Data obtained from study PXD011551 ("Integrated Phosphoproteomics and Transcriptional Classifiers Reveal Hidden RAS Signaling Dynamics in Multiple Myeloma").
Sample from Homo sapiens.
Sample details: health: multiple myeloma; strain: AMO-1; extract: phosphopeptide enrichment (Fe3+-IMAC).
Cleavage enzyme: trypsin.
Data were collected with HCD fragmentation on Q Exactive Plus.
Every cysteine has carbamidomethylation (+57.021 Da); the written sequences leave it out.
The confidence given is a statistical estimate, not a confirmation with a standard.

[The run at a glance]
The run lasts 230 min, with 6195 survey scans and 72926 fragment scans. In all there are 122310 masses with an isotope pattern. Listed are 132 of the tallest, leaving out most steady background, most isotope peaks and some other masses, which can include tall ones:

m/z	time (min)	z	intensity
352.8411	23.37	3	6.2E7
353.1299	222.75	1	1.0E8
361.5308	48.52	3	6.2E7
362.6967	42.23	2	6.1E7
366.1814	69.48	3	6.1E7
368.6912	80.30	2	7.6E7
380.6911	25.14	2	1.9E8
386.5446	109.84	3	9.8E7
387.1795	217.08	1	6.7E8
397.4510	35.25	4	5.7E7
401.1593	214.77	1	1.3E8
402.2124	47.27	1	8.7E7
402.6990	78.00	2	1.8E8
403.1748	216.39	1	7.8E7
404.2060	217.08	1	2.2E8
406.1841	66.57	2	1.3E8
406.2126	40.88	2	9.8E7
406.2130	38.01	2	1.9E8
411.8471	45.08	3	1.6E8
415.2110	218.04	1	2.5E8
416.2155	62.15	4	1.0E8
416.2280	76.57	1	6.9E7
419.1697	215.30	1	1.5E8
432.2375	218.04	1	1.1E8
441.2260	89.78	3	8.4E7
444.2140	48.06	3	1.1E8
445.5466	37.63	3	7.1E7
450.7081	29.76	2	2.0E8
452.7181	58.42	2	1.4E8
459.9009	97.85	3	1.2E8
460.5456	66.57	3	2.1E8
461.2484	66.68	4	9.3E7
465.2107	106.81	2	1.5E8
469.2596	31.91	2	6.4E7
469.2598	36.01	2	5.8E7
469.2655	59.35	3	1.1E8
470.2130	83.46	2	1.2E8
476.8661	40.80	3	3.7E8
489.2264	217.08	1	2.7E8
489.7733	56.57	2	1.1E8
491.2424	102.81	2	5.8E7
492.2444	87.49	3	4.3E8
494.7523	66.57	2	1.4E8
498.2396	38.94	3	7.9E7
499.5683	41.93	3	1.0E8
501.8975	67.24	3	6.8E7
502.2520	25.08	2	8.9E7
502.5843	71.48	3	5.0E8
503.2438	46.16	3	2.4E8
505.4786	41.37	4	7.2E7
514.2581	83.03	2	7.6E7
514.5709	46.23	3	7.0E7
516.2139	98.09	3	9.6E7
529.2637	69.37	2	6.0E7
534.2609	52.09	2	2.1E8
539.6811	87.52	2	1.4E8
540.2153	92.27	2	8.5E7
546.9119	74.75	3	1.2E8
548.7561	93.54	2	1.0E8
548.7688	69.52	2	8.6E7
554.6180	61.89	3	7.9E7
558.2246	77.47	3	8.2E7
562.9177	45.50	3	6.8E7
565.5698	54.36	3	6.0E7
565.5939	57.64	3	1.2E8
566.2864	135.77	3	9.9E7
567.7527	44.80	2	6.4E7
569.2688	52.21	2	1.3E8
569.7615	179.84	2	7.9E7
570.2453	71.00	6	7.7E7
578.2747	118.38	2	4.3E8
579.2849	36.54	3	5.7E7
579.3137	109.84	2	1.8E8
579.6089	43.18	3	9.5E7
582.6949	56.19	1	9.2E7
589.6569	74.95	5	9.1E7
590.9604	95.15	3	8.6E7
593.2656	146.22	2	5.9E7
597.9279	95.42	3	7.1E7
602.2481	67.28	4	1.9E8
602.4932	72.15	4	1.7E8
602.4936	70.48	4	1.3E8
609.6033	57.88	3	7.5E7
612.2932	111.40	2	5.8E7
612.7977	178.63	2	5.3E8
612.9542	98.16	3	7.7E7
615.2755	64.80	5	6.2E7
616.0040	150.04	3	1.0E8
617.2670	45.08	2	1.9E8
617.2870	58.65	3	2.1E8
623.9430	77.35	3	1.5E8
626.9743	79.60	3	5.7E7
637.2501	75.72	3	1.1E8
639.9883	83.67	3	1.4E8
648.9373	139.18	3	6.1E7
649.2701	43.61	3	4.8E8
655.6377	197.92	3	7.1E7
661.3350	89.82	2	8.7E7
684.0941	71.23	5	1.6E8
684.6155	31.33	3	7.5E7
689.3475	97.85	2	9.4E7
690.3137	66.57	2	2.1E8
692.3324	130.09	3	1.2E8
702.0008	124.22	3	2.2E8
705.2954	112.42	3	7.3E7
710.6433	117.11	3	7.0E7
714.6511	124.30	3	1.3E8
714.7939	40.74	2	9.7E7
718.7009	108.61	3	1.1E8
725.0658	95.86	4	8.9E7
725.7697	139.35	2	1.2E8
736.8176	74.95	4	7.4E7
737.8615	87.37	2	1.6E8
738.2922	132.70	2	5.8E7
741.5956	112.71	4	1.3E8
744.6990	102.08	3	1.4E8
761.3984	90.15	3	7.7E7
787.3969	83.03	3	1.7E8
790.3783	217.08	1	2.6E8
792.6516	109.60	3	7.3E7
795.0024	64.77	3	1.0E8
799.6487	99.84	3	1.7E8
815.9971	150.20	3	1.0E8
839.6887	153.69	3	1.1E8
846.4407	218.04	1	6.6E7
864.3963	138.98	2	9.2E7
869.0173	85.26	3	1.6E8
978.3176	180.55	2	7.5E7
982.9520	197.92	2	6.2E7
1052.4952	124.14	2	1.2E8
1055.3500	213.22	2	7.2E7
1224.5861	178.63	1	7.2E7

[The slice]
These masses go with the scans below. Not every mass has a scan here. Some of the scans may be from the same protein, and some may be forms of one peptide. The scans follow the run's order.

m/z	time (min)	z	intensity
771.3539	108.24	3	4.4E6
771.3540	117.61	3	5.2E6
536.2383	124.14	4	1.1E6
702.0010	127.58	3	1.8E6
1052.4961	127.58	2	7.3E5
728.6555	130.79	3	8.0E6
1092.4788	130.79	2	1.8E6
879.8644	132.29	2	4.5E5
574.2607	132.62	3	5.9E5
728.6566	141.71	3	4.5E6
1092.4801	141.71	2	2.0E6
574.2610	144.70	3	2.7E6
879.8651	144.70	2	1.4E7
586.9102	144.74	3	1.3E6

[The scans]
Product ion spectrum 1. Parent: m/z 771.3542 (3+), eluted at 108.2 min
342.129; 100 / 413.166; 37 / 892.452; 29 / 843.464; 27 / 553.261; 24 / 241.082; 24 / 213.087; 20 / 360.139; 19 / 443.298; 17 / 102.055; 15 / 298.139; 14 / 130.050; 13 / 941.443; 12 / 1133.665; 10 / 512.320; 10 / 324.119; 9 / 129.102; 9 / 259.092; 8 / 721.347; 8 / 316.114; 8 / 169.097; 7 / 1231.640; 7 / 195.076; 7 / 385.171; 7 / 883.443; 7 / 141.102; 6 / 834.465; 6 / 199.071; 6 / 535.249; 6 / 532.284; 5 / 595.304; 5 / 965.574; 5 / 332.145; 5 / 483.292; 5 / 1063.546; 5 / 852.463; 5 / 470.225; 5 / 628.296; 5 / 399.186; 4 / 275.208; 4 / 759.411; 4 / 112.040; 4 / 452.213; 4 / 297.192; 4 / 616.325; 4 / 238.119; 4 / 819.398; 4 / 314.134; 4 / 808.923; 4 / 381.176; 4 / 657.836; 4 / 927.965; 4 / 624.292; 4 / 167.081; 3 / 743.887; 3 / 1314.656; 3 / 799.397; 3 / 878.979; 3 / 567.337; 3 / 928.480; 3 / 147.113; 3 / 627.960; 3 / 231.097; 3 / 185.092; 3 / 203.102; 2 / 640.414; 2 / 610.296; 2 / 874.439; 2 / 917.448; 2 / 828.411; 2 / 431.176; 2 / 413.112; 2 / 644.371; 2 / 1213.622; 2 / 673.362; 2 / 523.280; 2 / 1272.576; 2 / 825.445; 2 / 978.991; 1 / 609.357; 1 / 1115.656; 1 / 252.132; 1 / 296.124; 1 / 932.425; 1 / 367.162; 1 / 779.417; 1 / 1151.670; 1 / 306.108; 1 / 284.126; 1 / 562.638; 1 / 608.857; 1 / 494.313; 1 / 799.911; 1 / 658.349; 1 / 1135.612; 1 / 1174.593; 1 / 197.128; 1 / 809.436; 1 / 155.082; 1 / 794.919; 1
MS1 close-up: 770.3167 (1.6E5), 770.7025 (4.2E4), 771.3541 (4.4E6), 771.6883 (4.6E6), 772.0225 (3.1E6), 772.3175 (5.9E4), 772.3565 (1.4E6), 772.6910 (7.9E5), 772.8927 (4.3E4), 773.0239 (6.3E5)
Proposed peptides:
  (ac)-SETAPAETAT(ph)PAPVEKS(ph)PAKK (confidence 0.95)
  (ac)-SETAPAET(ph)ATPAPVEKS(ph)PAKK (confidence 0.05)
The fragments leave the site open.
Protein: Histone H1.5 (H1-5, P16401)
Peak labels for the first candidate:
102.055	a1
129.102	y1-H2O
130.050	b1
141.102	int(AP-CO)
147.113	y1
169.097	int(AP)
197.128	int(PV)
231.097	a2
241.082	b2-H2O
259.092	b2
275.208	y2
297.192	int(PAK)
298.139	int(PAE)
332.145	a3
342.129	b3-H2O
360.139	b3
399.186	int(ETAP)
413.166	b4-H2O
431.176	b4
443.298	y4
470.225	int(PAETA)
483.292	y9-H3PO4²⁺
512.320	y5-H3PO4
523.280	y9-H2O²⁺
532.284	y9²⁺
567.337	y11-H3PO4²⁺
610.296	y5
616.325	y11²⁺
640.414	y6-H3PO4
743.887	y14-H3PO4²⁺
892.452	y17-H3PO4²⁺
927.965	y18-H3PO4²⁺
941.443	y17²⁺
965.574	y9-H3PO4
1063.546	y9
1133.665	y11-H3PO4
1231.640	y11

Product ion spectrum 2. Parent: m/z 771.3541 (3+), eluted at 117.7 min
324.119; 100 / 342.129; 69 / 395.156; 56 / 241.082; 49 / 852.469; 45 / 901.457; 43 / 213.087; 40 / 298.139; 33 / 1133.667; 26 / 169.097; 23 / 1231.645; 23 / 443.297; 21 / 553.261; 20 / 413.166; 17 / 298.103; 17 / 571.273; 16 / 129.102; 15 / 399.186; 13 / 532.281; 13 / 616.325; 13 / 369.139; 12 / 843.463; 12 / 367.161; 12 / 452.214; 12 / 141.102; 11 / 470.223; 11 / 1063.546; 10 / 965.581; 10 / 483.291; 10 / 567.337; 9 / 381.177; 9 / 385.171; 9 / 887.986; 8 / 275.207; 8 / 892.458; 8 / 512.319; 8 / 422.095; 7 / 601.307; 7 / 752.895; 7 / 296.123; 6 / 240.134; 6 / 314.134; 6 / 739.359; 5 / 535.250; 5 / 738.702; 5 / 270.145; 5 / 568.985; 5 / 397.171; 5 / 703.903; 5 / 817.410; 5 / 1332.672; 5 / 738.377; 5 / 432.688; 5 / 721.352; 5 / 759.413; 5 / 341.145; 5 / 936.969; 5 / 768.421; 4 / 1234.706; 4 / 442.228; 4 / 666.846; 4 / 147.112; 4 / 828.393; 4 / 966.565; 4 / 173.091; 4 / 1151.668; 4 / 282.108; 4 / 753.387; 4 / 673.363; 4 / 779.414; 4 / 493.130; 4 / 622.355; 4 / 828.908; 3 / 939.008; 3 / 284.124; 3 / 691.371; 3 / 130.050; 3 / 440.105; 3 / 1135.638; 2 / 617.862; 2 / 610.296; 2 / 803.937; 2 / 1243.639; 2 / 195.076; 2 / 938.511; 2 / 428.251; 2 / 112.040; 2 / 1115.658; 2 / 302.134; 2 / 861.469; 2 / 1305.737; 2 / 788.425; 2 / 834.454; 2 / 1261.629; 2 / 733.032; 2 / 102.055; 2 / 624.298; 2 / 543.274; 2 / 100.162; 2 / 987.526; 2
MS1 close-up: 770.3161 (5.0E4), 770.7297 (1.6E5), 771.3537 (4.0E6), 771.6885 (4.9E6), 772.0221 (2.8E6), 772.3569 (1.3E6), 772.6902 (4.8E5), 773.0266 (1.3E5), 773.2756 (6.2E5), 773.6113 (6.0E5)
Same precursor as scan 1, but 9 min later. A modification may sit on another residue here, which would move the fragments between the two sites. The peaks in common include that scan's y1, y2, y4, y5, y9, y9²⁺, y11 and y11²⁺.
Proposed peptides:
  (ac)-S(ph)ETAPAETATPAPVEKS(ph)PAKK (confidence 0.98)
Protein: Histone H1.5 (H1-5, P16401)
Peak labels:
102.055	immonium E
129.102	y1-H2O
141.102	int(AP-CO)
147.112	y1
169.097	int(AP)
173.091	int(TA)
240.134	int(APA)
241.082	b2-H3PO4
270.145	int(TAP)
275.207	y2
284.124	int(ETA-H2O)
298.139	int(PAE)
302.134	int(ETA)
342.129	b3-H3PO4
399.186	int(ETAP)
413.166	b4-H3PO4
422.095	b3-H2O
440.105	b3
443.297	y4
470.223	int(PAETA)
483.291	y9-H3PO4²⁺
493.130	b4-H2O
512.319	y5-H3PO4
532.281	y9²⁺
567.337	y11-H3PO4²⁺
571.273	int(PAETAT)
610.296	y5
616.325	y11²⁺
617.862	y12-H3PO4²⁺
622.355	int(PAPVEK)
666.846	y12²⁺
703.903	y14-H3PO4²⁺
721.352	y6-NH3
738.702	prec-H3PO4³⁺
752.895	y14²⁺
768.421	y15-H3PO4²⁺
803.937	y16-H3PO4²⁺
817.410	y15²⁺
852.469	y17-H3PO4²⁺
887.986	y18-H3PO4²⁺
892.458	y17-H2O²⁺
901.457	y17²⁺
936.969	y18²⁺
938.511	y19-H3PO4²⁺
939.008	y19-H3PO4²⁺ M+1
965.581	y9-H3PO4
1063.546	y9
1133.667	y11-H3PO4
1231.645	y11
1234.706	y12-H3PO4
1305.737	y13-H3PO4
1332.672	y12

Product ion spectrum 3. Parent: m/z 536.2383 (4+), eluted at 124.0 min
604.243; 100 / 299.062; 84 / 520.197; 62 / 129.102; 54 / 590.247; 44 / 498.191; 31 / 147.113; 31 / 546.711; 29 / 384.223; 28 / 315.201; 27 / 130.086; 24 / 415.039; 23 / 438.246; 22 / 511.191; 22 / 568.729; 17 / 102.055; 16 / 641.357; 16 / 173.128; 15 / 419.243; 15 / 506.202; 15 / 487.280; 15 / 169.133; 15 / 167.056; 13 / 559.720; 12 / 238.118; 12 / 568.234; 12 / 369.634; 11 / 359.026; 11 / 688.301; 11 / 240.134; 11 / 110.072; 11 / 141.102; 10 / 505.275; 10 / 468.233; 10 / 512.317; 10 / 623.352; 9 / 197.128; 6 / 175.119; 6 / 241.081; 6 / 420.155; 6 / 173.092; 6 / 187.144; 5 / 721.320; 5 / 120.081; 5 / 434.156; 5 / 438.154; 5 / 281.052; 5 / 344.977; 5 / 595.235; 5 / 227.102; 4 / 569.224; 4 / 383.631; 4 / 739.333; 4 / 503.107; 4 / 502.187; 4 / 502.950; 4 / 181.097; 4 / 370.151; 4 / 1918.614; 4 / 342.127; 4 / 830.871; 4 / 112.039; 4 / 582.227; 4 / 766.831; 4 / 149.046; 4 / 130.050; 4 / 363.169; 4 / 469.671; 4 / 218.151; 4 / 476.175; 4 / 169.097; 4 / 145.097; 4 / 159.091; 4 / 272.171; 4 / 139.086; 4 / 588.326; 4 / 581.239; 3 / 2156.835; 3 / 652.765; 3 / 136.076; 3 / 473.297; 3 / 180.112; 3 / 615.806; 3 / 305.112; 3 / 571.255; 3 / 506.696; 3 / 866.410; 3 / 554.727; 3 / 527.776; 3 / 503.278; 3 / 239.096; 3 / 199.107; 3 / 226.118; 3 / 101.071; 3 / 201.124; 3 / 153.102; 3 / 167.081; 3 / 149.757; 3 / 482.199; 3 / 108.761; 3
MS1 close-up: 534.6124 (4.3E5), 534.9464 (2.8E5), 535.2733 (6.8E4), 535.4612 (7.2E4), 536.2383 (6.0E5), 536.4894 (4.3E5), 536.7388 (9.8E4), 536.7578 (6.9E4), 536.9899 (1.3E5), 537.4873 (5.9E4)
Proposed peptides:
  S(ph)ETAPAETATPAPVEKS(ph)PAK (confidence 0.50)
  SETAPAETAT(ph)PAPVEKS(ph)PAK (confidence 0.20)
  SET(ph)APAETATPAPVEKS(ph)PAK (confidence 0.15)
  SETAPAET(ph)ATPAPVEKS(ph)PAK (confidence 0.05)
The fragments leave the site open.
Protein: Histone H1.5 (H1-5, P16401)
Peak labels for the first candidate:
102.055	immonium E
129.102	y1-H2O
130.086	y1-NH3
147.113	y1
201.124	y2-NH3
218.151	y2
315.201	y3
384.223	y4-H3PO4
419.243	y8-H3PO4²⁺
468.233	y8²⁺
482.199	y4
512.317	y5-H3PO4
641.357	y6-H3PO4
721.320	y6-H2O
739.333	y6
830.871	b16²⁺

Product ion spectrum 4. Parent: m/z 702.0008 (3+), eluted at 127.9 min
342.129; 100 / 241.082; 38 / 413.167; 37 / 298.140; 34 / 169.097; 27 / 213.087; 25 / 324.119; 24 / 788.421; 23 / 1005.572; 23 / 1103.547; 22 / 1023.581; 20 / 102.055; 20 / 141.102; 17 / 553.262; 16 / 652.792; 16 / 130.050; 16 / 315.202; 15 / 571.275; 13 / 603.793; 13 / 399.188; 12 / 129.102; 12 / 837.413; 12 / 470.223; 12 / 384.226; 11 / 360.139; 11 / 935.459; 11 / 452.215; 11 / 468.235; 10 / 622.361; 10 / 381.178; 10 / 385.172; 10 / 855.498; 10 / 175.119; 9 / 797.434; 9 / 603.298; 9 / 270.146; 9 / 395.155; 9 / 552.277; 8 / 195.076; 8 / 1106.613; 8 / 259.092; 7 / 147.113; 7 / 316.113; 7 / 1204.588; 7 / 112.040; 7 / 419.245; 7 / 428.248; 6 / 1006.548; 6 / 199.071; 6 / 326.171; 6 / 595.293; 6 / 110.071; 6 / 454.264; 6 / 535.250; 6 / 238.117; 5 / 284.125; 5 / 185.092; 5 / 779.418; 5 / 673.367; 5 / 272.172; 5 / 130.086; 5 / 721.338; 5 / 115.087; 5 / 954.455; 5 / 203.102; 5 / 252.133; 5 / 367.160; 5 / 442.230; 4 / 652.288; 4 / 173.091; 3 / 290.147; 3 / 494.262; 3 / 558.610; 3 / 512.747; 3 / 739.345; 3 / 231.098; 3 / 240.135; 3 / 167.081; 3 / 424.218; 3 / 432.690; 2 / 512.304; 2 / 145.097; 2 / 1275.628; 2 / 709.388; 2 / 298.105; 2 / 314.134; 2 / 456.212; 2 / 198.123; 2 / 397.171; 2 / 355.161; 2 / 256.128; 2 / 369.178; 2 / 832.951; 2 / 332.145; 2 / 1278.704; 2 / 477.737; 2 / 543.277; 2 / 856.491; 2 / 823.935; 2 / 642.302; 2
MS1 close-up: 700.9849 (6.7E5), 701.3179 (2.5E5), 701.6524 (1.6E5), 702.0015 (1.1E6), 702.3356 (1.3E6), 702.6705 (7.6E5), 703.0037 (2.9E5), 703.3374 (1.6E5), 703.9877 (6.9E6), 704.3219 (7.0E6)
Compared with scan 1, the neutral mass is about 208.06 Da lighter. The peaks in common include that scan's b1, b2, b3 and y1. Shifted by that mass, divided by the ion's charge: that scan's y17²⁺ to 837.413 (y16²⁺ here).
Proposed peptides:
  (ac)-SETAPAETATPAPVEKS(ph)PAK (confidence 0.99)
Protein: Histone H1.5 (H1-5, P16401)
Peak labels:
102.055	a1
129.102	y1-H2O
130.050	b1
130.086	y1-NH3
141.102	int(AP-CO)
145.097	int(TA-CO)
147.113	y1
169.097	int(AP)
173.091	int(TA)
231.098	a2
240.135	int(APA)
241.082	b2-H2O
252.133	int(TAP-H2O)
259.092	b2
270.146	int(TAP)
298.140	int(PAE)
315.202	y3
326.171	int(PVE)
332.145	a3
342.129	b3-H2O
360.139	b3
369.178	int(APAE)
384.226	y4-H3PO4
399.188	int(ETAP)
413.167	b4-H2O
419.245	y8-H3PO4²⁺
454.264	int(PVEK)
468.235	y8²⁺
470.223	int(PAETA)
494.262	int(PAPVE)
543.277	y10-H2O²⁺
552.277	y10²⁺
571.275	int(PAETAT)
721.338	y6-H2O
739.345	y6
788.421	y16-H3PO4²⁺
823.935	y17-H3PO4²⁺
837.413	y16²⁺
935.459	y8
1005.572	y10-H3PO4
1103.547	y10
1106.613	y11-H3PO4
1204.588	y11
1275.628	y12
1278.704	y13-H3PO4

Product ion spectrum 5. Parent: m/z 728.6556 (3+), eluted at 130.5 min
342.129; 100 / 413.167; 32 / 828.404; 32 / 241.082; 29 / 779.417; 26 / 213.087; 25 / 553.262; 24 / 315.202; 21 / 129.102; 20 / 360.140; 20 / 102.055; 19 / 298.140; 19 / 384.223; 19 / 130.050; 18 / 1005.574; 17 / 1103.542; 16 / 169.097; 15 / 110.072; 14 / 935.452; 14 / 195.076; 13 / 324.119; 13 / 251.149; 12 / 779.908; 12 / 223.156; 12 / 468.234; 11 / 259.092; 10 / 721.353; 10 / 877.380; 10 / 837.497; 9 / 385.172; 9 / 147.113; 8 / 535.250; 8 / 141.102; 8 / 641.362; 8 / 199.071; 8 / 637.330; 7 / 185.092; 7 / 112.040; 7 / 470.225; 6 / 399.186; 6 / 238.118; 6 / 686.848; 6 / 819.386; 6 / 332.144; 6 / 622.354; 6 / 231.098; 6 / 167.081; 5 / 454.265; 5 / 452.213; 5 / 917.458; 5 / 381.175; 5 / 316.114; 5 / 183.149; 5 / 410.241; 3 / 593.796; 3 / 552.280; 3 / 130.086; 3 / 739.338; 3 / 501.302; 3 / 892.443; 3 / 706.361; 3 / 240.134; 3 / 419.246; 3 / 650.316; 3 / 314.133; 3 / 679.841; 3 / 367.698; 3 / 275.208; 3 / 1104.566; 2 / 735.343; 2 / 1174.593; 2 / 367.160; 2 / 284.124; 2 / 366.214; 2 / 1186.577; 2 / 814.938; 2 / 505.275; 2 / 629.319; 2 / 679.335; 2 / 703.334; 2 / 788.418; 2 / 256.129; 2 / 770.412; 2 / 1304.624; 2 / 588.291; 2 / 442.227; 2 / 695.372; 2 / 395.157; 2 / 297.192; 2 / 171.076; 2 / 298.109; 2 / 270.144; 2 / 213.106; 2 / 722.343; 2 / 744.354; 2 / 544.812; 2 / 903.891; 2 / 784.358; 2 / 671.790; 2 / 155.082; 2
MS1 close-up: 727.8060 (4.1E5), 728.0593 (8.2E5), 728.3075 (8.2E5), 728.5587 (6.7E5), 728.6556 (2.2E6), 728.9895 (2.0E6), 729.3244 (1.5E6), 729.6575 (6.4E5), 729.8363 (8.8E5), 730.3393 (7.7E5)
Relative to scan 4, the neutral mass is about 79.96 Da heavier. The peaks in common include scan 4's b3, y1, y3, y6, y8, y8²⁺, y10 and y10²⁺.
Proposed peptides:
  (ac)-SETAPAETAT(ph)PAPVEKS(ph)PAK (confidence 0.98)
Protein: Histone H1.5 (H1-5, P16401)
Peak labels:
102.055	a1
129.102	y1-H2O
130.050	b1
130.086	y1-NH3
141.102	int(AP-CO)
147.113	y1
169.097	int(AP)
231.098	a2
240.134	int(APA)
241.082	b2-H2O
259.092	b2
270.144	int(TAP)
297.192	y3-H2O
298.140	int(PAE)
315.202	y3
332.144	a3
342.129	b3-H2O
360.140	b3
384.223	y4-H3PO4
399.186	int(ETAP)
413.167	b4-H2O
419.246	y8-H3PO4²⁺
454.265	int(PVEK)
468.234	y8²⁺
470.225	int(PAETA)
552.280	y10²⁺
593.796	y11-H3PO4²⁺
622.354	int(PAPVEK)
629.319	y12-H3PO4²⁺
641.362	y6-H3PO4
679.841	y13-H3PO4²⁺
739.338	y6
744.354	y14-H3PO4²⁺
828.404	y16-H3PO4²⁺
935.452	y8
1005.574	y10-H3PO4
1103.542	y10
1186.577	y11-H3PO4

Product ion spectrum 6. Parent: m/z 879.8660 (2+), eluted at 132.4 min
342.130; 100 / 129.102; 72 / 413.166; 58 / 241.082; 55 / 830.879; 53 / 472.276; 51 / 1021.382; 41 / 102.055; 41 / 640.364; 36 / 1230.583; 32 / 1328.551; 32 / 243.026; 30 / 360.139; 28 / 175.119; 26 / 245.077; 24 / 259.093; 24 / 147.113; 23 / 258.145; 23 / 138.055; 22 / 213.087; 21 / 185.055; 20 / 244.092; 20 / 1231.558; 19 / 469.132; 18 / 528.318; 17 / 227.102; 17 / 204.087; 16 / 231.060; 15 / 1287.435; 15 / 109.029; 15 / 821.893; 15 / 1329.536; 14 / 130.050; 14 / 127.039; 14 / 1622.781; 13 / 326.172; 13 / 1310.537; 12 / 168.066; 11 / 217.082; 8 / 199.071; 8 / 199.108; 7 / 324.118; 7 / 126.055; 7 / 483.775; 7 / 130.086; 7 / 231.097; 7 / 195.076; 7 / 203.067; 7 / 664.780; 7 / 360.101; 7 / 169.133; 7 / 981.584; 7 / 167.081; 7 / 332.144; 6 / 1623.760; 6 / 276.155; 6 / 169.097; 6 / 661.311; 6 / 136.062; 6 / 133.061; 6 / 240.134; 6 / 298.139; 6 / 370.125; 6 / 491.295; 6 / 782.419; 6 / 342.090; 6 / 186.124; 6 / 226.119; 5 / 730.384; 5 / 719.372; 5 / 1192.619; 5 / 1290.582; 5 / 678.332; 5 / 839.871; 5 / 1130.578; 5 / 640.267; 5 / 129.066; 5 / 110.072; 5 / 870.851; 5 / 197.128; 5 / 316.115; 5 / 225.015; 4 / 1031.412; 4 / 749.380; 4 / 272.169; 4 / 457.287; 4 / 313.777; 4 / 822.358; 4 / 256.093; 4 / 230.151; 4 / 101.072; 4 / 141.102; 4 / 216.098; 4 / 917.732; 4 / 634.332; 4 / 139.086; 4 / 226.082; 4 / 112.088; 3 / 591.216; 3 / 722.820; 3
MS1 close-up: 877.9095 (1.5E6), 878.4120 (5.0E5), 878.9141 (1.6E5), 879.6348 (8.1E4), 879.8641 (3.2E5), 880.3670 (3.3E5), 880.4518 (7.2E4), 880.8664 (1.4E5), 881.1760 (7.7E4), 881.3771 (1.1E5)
Proposed peptides:
  SET(ph)APAET(ph)ATPAPVEK (confidence 0.55)
  SET(ph)APAETAT(ph)PAPVEK (confidence 0.15)
  S(ph)ETAPAET(ph)ATPAPVEK (confidence 0.10)
The fragments leave the site open.
Protein: Histone H1.5 (H1-5, P16401)
Peak labels for the first candidate:
102.055	immonium E
129.102	y1-H2O
130.086	y1-NH3
147.113	y1
199.071	b2-H2O
217.082	b2
240.134	int(APA)
258.145	y2-H2O
276.155	y2
298.139	int(PAE)
326.172	int(PVE)
469.132	b4
472.276	y4
640.364	y6
830.879	prec-H3PO4²⁺
870.851	prec-H2O²⁺
1021.382	b10-H3PO4
1192.619	y12-H3PO4
1287.435	b12
1290.582	y12

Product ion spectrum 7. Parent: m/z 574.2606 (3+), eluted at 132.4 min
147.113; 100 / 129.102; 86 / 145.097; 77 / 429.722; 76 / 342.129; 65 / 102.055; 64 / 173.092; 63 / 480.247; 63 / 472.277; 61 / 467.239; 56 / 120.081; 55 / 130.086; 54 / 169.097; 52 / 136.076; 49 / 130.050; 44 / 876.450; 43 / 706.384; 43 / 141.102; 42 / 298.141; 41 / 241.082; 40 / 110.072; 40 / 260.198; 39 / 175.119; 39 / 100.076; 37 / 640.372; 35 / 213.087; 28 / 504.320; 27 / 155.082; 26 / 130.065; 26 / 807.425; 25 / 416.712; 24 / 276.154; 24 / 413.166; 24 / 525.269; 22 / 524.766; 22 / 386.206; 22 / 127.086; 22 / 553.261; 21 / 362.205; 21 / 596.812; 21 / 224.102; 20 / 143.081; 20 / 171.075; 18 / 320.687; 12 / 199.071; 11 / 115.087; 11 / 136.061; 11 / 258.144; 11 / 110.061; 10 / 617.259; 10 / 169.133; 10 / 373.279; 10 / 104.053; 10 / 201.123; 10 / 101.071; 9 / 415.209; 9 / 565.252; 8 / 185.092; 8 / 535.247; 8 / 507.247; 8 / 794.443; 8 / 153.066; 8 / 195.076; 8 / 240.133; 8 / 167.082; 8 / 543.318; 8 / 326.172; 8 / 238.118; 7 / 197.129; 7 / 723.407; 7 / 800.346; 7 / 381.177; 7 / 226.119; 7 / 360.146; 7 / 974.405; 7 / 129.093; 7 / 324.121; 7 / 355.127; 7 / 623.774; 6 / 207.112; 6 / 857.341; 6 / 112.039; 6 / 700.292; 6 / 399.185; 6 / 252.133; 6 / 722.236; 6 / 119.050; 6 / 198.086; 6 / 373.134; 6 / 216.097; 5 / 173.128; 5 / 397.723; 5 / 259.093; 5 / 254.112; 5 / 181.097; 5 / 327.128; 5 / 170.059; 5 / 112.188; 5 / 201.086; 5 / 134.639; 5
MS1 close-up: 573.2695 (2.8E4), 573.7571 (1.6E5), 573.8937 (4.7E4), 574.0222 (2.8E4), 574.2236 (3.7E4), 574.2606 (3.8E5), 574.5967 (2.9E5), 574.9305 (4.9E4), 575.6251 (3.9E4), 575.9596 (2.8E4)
Relative to scan 4, the neutral mass is about 383.22 Da lighter. Recurring here: that scan's b1, b2, b3 and y1.
Proposed peptides:
  (ac)-SETAPAETAT(ph)PAPVEK (confidence 0.99)
Protein: Histone H1.5 (H1-5, P16401)
Peak labels:
102.055	a1
129.102	y1-H2O
130.050	b1
130.086	y1-NH3
147.113	y1
240.133	int(APA)
241.082	b2-H2O
258.144	y2-H2O
259.093	b2
276.154	y2
298.141	int(PAE)
320.687	y6²⁺
326.172	int(PVE)
342.129	b3-H2O
360.146	b3
362.205	y7-H3PO4²⁺
397.723	y8-H3PO4²⁺
399.185	int(ETAP)
413.166	b4-H2O
472.277	y4
543.318	y5
596.812	y12-H3PO4²⁺
640.372	y6
723.407	y7-H3PO4
794.443	y8-H3PO4

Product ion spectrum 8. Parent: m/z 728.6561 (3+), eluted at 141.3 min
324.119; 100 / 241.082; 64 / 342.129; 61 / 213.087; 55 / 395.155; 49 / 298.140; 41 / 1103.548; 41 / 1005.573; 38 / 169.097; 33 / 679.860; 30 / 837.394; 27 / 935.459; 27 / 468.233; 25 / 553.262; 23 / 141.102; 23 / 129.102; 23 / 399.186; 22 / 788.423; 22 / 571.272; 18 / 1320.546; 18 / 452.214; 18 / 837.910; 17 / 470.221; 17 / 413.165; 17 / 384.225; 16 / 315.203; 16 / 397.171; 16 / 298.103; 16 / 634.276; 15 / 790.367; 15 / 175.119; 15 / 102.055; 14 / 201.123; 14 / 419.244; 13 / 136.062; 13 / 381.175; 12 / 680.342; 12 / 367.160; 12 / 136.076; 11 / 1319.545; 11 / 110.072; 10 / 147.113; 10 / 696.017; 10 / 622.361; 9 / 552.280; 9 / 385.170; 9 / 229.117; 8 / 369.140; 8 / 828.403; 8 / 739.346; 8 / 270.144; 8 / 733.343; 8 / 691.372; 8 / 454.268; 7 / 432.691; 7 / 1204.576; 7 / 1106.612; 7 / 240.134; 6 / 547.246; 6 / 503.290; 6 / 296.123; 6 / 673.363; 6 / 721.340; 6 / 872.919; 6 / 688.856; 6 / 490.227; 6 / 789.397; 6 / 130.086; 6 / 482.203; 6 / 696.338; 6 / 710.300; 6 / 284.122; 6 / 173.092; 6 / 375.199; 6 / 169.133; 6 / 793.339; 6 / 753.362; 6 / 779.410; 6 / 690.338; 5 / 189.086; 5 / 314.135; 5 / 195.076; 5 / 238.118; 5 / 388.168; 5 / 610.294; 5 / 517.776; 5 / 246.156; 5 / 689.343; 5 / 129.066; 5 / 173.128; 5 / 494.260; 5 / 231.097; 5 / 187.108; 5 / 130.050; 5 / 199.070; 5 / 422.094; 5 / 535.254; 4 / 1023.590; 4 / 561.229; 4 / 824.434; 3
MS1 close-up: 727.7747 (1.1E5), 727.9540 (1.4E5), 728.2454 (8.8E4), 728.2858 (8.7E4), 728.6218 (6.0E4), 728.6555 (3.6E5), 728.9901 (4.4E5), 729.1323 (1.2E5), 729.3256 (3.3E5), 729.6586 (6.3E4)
Same precursor as scan 5, but 11 min later. A modification may sit on another residue here, which would move the fragments between the two sites. The peaks in common include that scan's y1, y3, y6, y8, y8²⁺, y10 and y10²⁺.
Proposed peptides:
  (ac)-S(ph)ETAPAETATPAPVEKS(ph)PAK (confidence 0.85)
  (ac)-SET(ph)APAETATPAPVEKS(ph)PAK (confidence 0.10)
The fragments leave the site open.
Protein: Histone H1.5 (H1-5, P16401)
Peak labels for the first candidate:
102.055	immonium E
129.102	y1-H2O
130.086	y1-NH3
147.113	y1
201.123	y2-NH3
240.134	int(APA)
241.082	b2-H3PO4
270.144	int(TAP)
298.140	int(PAE)
315.203	y3
342.129	b3-H3PO4
384.225	y4-H3PO4
399.186	int(ETAP)
413.165	b4-H3PO4
419.244	y8-H3PO4²⁺
422.094	b3-H2O
454.268	int(PVEK)
468.233	y8²⁺
470.221	int(PAETA)
482.203	y4
494.260	int(PAPVE)
503.290	y10-H3PO4²⁺
552.280	y10²⁺
571.272	int(PAETAT)
610.294	y5
680.342	y13-NH3²⁺
688.856	y13²⁺
710.300	b7-H3PO4
721.340	y6-H2O
739.346	y6
753.362	y14²⁺
788.423	y16-H3PO4²⁺
828.403	y16-H2O²⁺
872.919	y17²⁺
935.459	y8
1005.573	y10-H3PO4
1103.548	y10
1106.612	y11-H3PO4
1204.576	y11

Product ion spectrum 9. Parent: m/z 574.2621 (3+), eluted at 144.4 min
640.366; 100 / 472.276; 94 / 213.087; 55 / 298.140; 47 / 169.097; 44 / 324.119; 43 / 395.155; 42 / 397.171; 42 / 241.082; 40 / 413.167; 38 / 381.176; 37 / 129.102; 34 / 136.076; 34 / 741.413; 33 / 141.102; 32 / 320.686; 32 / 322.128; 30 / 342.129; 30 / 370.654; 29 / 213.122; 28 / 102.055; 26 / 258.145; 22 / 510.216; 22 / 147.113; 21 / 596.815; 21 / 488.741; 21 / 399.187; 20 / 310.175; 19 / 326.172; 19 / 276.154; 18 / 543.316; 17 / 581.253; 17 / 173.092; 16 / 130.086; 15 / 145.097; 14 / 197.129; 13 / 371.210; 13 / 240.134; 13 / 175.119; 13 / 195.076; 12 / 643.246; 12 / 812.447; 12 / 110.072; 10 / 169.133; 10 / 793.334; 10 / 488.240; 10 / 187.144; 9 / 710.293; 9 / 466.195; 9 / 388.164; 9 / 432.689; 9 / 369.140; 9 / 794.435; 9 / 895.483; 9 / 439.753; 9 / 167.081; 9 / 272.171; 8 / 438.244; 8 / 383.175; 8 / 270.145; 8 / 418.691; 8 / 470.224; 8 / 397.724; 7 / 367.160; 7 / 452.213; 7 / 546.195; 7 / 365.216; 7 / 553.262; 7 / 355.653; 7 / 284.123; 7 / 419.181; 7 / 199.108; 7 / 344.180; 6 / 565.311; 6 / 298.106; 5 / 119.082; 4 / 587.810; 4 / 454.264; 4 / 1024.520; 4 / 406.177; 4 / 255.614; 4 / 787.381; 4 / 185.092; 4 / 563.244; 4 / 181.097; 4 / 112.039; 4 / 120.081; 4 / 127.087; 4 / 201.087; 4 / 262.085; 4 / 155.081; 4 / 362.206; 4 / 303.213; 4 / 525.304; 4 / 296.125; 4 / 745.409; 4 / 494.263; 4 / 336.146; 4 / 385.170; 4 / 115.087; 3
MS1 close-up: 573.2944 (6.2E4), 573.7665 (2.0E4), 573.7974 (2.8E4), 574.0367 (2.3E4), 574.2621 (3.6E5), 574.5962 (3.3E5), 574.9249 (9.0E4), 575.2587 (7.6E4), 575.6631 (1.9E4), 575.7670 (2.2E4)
Same precursor as scan 7, but 12 min later. A modification may sit on another residue here, which would move the fragments between the two sites. Recurring here: that scan's y1, y2, y4, y5, y6 and y6²⁺.
Proposed peptides:
  (ac)-S(ph)ETAPAETATPAPVEK (confidence 0.65)
  (ac)-SET(ph)APAETATPAPVEK (confidence 0.30)
The fragments leave the site open.
Protein: Histone H1.5 (H1-5, P16401)
Peak labels for the first candidate:
102.055	immonium E
129.102	y1-H2O
130.086	y1-NH3
147.113	y1
240.134	int(APA)
241.082	b2-H3PO4
258.145	y2-H2O
270.145	int(TAP)
276.154	y2
298.140	int(PAE)
320.686	y6²⁺
326.172	int(PVE)
342.129	b3-H3PO4
362.206	y7-H2O²⁺
365.216	int(PAPV)
371.210	y7²⁺
397.724	y8-H2O²⁺
399.187	int(ETAP)
413.167	b4-H3PO4
454.264	y4-H2O
470.224	int(PAETA)
472.276	y4
494.263	int(PAPVE)
510.216	b5-H3PO4
525.304	y5-H2O
543.316	y5
581.253	b6-H3PO4
596.815	y12-H2O²⁺
640.366	y6
710.293	b7-H3PO4
741.413	y7
794.435	y8-H2O
812.447	y8
895.483	y9-H2O
1024.520	y10-H2O

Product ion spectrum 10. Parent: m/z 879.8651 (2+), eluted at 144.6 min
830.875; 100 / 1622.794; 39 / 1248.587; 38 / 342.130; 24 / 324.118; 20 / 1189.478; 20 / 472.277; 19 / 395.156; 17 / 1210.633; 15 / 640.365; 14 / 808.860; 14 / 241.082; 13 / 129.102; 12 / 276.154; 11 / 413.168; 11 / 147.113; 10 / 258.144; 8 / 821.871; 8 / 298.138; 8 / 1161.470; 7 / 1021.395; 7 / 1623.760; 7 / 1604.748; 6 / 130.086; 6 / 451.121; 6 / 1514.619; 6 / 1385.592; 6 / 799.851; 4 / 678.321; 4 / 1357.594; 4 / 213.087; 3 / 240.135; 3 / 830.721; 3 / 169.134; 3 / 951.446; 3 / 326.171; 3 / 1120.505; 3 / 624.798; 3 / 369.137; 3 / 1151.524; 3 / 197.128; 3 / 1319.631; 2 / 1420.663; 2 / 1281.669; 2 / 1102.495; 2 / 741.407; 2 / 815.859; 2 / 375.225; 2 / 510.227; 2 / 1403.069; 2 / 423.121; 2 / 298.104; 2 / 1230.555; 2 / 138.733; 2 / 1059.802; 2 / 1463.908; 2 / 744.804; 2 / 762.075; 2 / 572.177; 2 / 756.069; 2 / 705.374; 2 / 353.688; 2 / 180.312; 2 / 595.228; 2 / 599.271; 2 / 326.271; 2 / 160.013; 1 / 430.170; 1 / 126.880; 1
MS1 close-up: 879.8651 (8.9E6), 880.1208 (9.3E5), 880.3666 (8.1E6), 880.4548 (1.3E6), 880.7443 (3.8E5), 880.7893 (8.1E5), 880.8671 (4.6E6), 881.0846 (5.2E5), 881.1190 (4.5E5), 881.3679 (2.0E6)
Relative to scan 7, this peptide measures about 37.96 Da heavier. The peaks in common include that scan's y1, y2, y4 and y6.
Proposed peptides:
  S(ph)ET(ph)APAETATPAPVEK (confidence 0.99)
Protein: Histone H1.5 (H1-5, P16401)
Peak labels:
129.102	y1-H2O
130.086	y1-NH3
147.113	y1
169.134	int(PV-CO)
197.128	int(PV)
240.135	int(APA)
258.144	y2-H2O
276.154	y2
298.138	int(PAE)
326.171	int(PVE)
375.225	y3
451.121	b4-H3PO4
472.277	y4
640.365	y6
741.407	y7
830.875	prec-H3PO4²⁺
1021.395	b10-H3PO4
1189.478	b12-H3PO4
1210.633	y12
1281.669	y13
1385.592	b14-H3PO4

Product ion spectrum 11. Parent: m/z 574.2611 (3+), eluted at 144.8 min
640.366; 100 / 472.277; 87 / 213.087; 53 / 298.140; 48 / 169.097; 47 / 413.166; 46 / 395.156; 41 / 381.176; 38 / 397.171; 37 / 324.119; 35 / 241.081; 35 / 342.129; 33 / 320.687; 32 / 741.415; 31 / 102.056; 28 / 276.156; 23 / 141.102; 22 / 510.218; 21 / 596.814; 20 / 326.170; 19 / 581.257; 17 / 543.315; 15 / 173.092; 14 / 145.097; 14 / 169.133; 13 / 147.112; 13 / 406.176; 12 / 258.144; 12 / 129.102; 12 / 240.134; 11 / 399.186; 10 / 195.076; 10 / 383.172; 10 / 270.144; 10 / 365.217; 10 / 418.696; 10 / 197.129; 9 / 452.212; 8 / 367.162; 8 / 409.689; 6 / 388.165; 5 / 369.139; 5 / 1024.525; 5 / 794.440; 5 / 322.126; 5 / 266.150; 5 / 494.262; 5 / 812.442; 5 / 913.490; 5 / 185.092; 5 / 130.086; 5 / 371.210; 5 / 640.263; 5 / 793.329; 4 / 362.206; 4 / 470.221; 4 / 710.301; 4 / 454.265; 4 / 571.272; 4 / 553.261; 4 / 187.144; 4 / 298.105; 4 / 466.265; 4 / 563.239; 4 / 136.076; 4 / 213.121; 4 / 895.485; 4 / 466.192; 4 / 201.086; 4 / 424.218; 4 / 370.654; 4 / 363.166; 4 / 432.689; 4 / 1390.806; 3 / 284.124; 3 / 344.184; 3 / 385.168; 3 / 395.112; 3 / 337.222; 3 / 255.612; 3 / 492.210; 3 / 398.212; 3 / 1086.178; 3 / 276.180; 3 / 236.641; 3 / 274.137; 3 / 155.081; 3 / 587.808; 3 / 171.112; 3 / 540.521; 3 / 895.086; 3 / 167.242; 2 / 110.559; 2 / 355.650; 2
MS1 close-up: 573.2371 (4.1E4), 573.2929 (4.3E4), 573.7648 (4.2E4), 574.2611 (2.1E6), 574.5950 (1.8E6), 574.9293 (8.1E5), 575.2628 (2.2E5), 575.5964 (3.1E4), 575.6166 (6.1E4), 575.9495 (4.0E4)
Same precursor as scan 7, but 12 min later. A modification may sit on another residue here, which would move the fragments between the two sites. Shared peaks include that scan's y1, y2, y4, y5, y6 and y6²⁺.
Proposed peptides:
  (ac)-S(ph)ETAPAETATPAPVEK (confidence 0.60)
  (ac)-SET(ph)APAETATPAPVEK (confidence 0.40)
The fragments leave the site open.
Protein: Histone H1.5 (H1-5, P16401)
Peak labels for the first candidate:
102.056	immonium E
129.102	y1-H2O
130.086	y1-NH3
141.102	int(AP-CO)
145.097	int(TA-CO)
147.112	y1
155.081	int(TA-H2O)
169.097	int(AP)
169.133	int(PV-CO)
173.092	int(TA)
197.129	int(PV)
201.086	int(AE)
236.641	y4²⁺
240.134	int(APA)
241.081	b2-H3PO4
258.144	y2-H2O
266.150	int(PAP)
270.144	int(TAP)
274.137	int(TAT)
276.156	y2
298.140	int(PAE)
320.687	y6²⁺
326.170	int(PVE)
342.129	b3-H3PO4
362.206	y7-H2O²⁺
365.217	int(PAPV)
371.210	y7²⁺
398.212	y8-NH3²⁺
399.186	int(ETAP)
413.166	b4-H3PO4
454.265	y4-H2O
470.221	int(PAETA)
472.277	y4
494.262	int(PAPVE)
510.218	b5-H3PO4
543.315	y5
571.272	int(PAETAT)
581.257	b6-H3PO4
596.814	y12-H2O²⁺
640.366	y6
710.301	b7-H3PO4
741.415	y7
794.440	y8-H2O
812.442	y8
895.485	y9-H2O
913.490	y9
1024.525	y10-H2O

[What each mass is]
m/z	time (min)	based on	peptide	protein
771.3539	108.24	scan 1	(ac)-SETAPAETAT(ph)PAPVEKS(ph)PAKK (site uncertain)	H1-5
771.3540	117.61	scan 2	(ac)-S(ph)ETAPAETATPAPVEKS(ph)PAKK	H1-5
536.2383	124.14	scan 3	S(ph)ETAPAETATPAPVEKS(ph)PAK (site uncertain)	H1-5
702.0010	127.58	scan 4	(ac)-SETAPAETATPAPVEKS(ph)PAK	H1-5
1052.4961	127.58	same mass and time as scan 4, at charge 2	(ac)-SETAPAETATPAPVEKS(ph)PAK	H1-5
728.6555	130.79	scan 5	(ac)-SETAPAETAT(ph)PAPVEKS(ph)PAK	H1-5
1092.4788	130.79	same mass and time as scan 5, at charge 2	(ac)-SETAPAETAT(ph)PAPVEKS(ph)PAK	H1-5
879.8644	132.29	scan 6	SET(ph)APAET(ph)ATPAPVEK (site uncertain)	H1-5
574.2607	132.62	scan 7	(ac)-SETAPAETAT(ph)PAPVEK	H1-5
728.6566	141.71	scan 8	(ac)-S(ph)ETAPAETATPAPVEKS(ph)PAK (site uncertain)	H1-5
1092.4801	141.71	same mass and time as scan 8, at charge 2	(ac)-S(ph)ETAPAETATPAPVEKS(ph)PAK (site uncertain)	H1-5
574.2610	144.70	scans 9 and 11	(ac)-S(ph)ETAPAETATPAPVEK (site uncertain)	H1-5
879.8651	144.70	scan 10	S(ph)ET(ph)APAETATPAPVEK	H1-5
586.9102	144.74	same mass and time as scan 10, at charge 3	S(ph)ET(ph)APAETATPAPVEK	H1-5

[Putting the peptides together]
- Scans 1, 2, 3, 4, 5, 6, 7, 8, 9, 10 and 11: 3 peptides of Histone H1.5 (H1-5, P16401). These scans cover residues 2-22 of its 226 residues.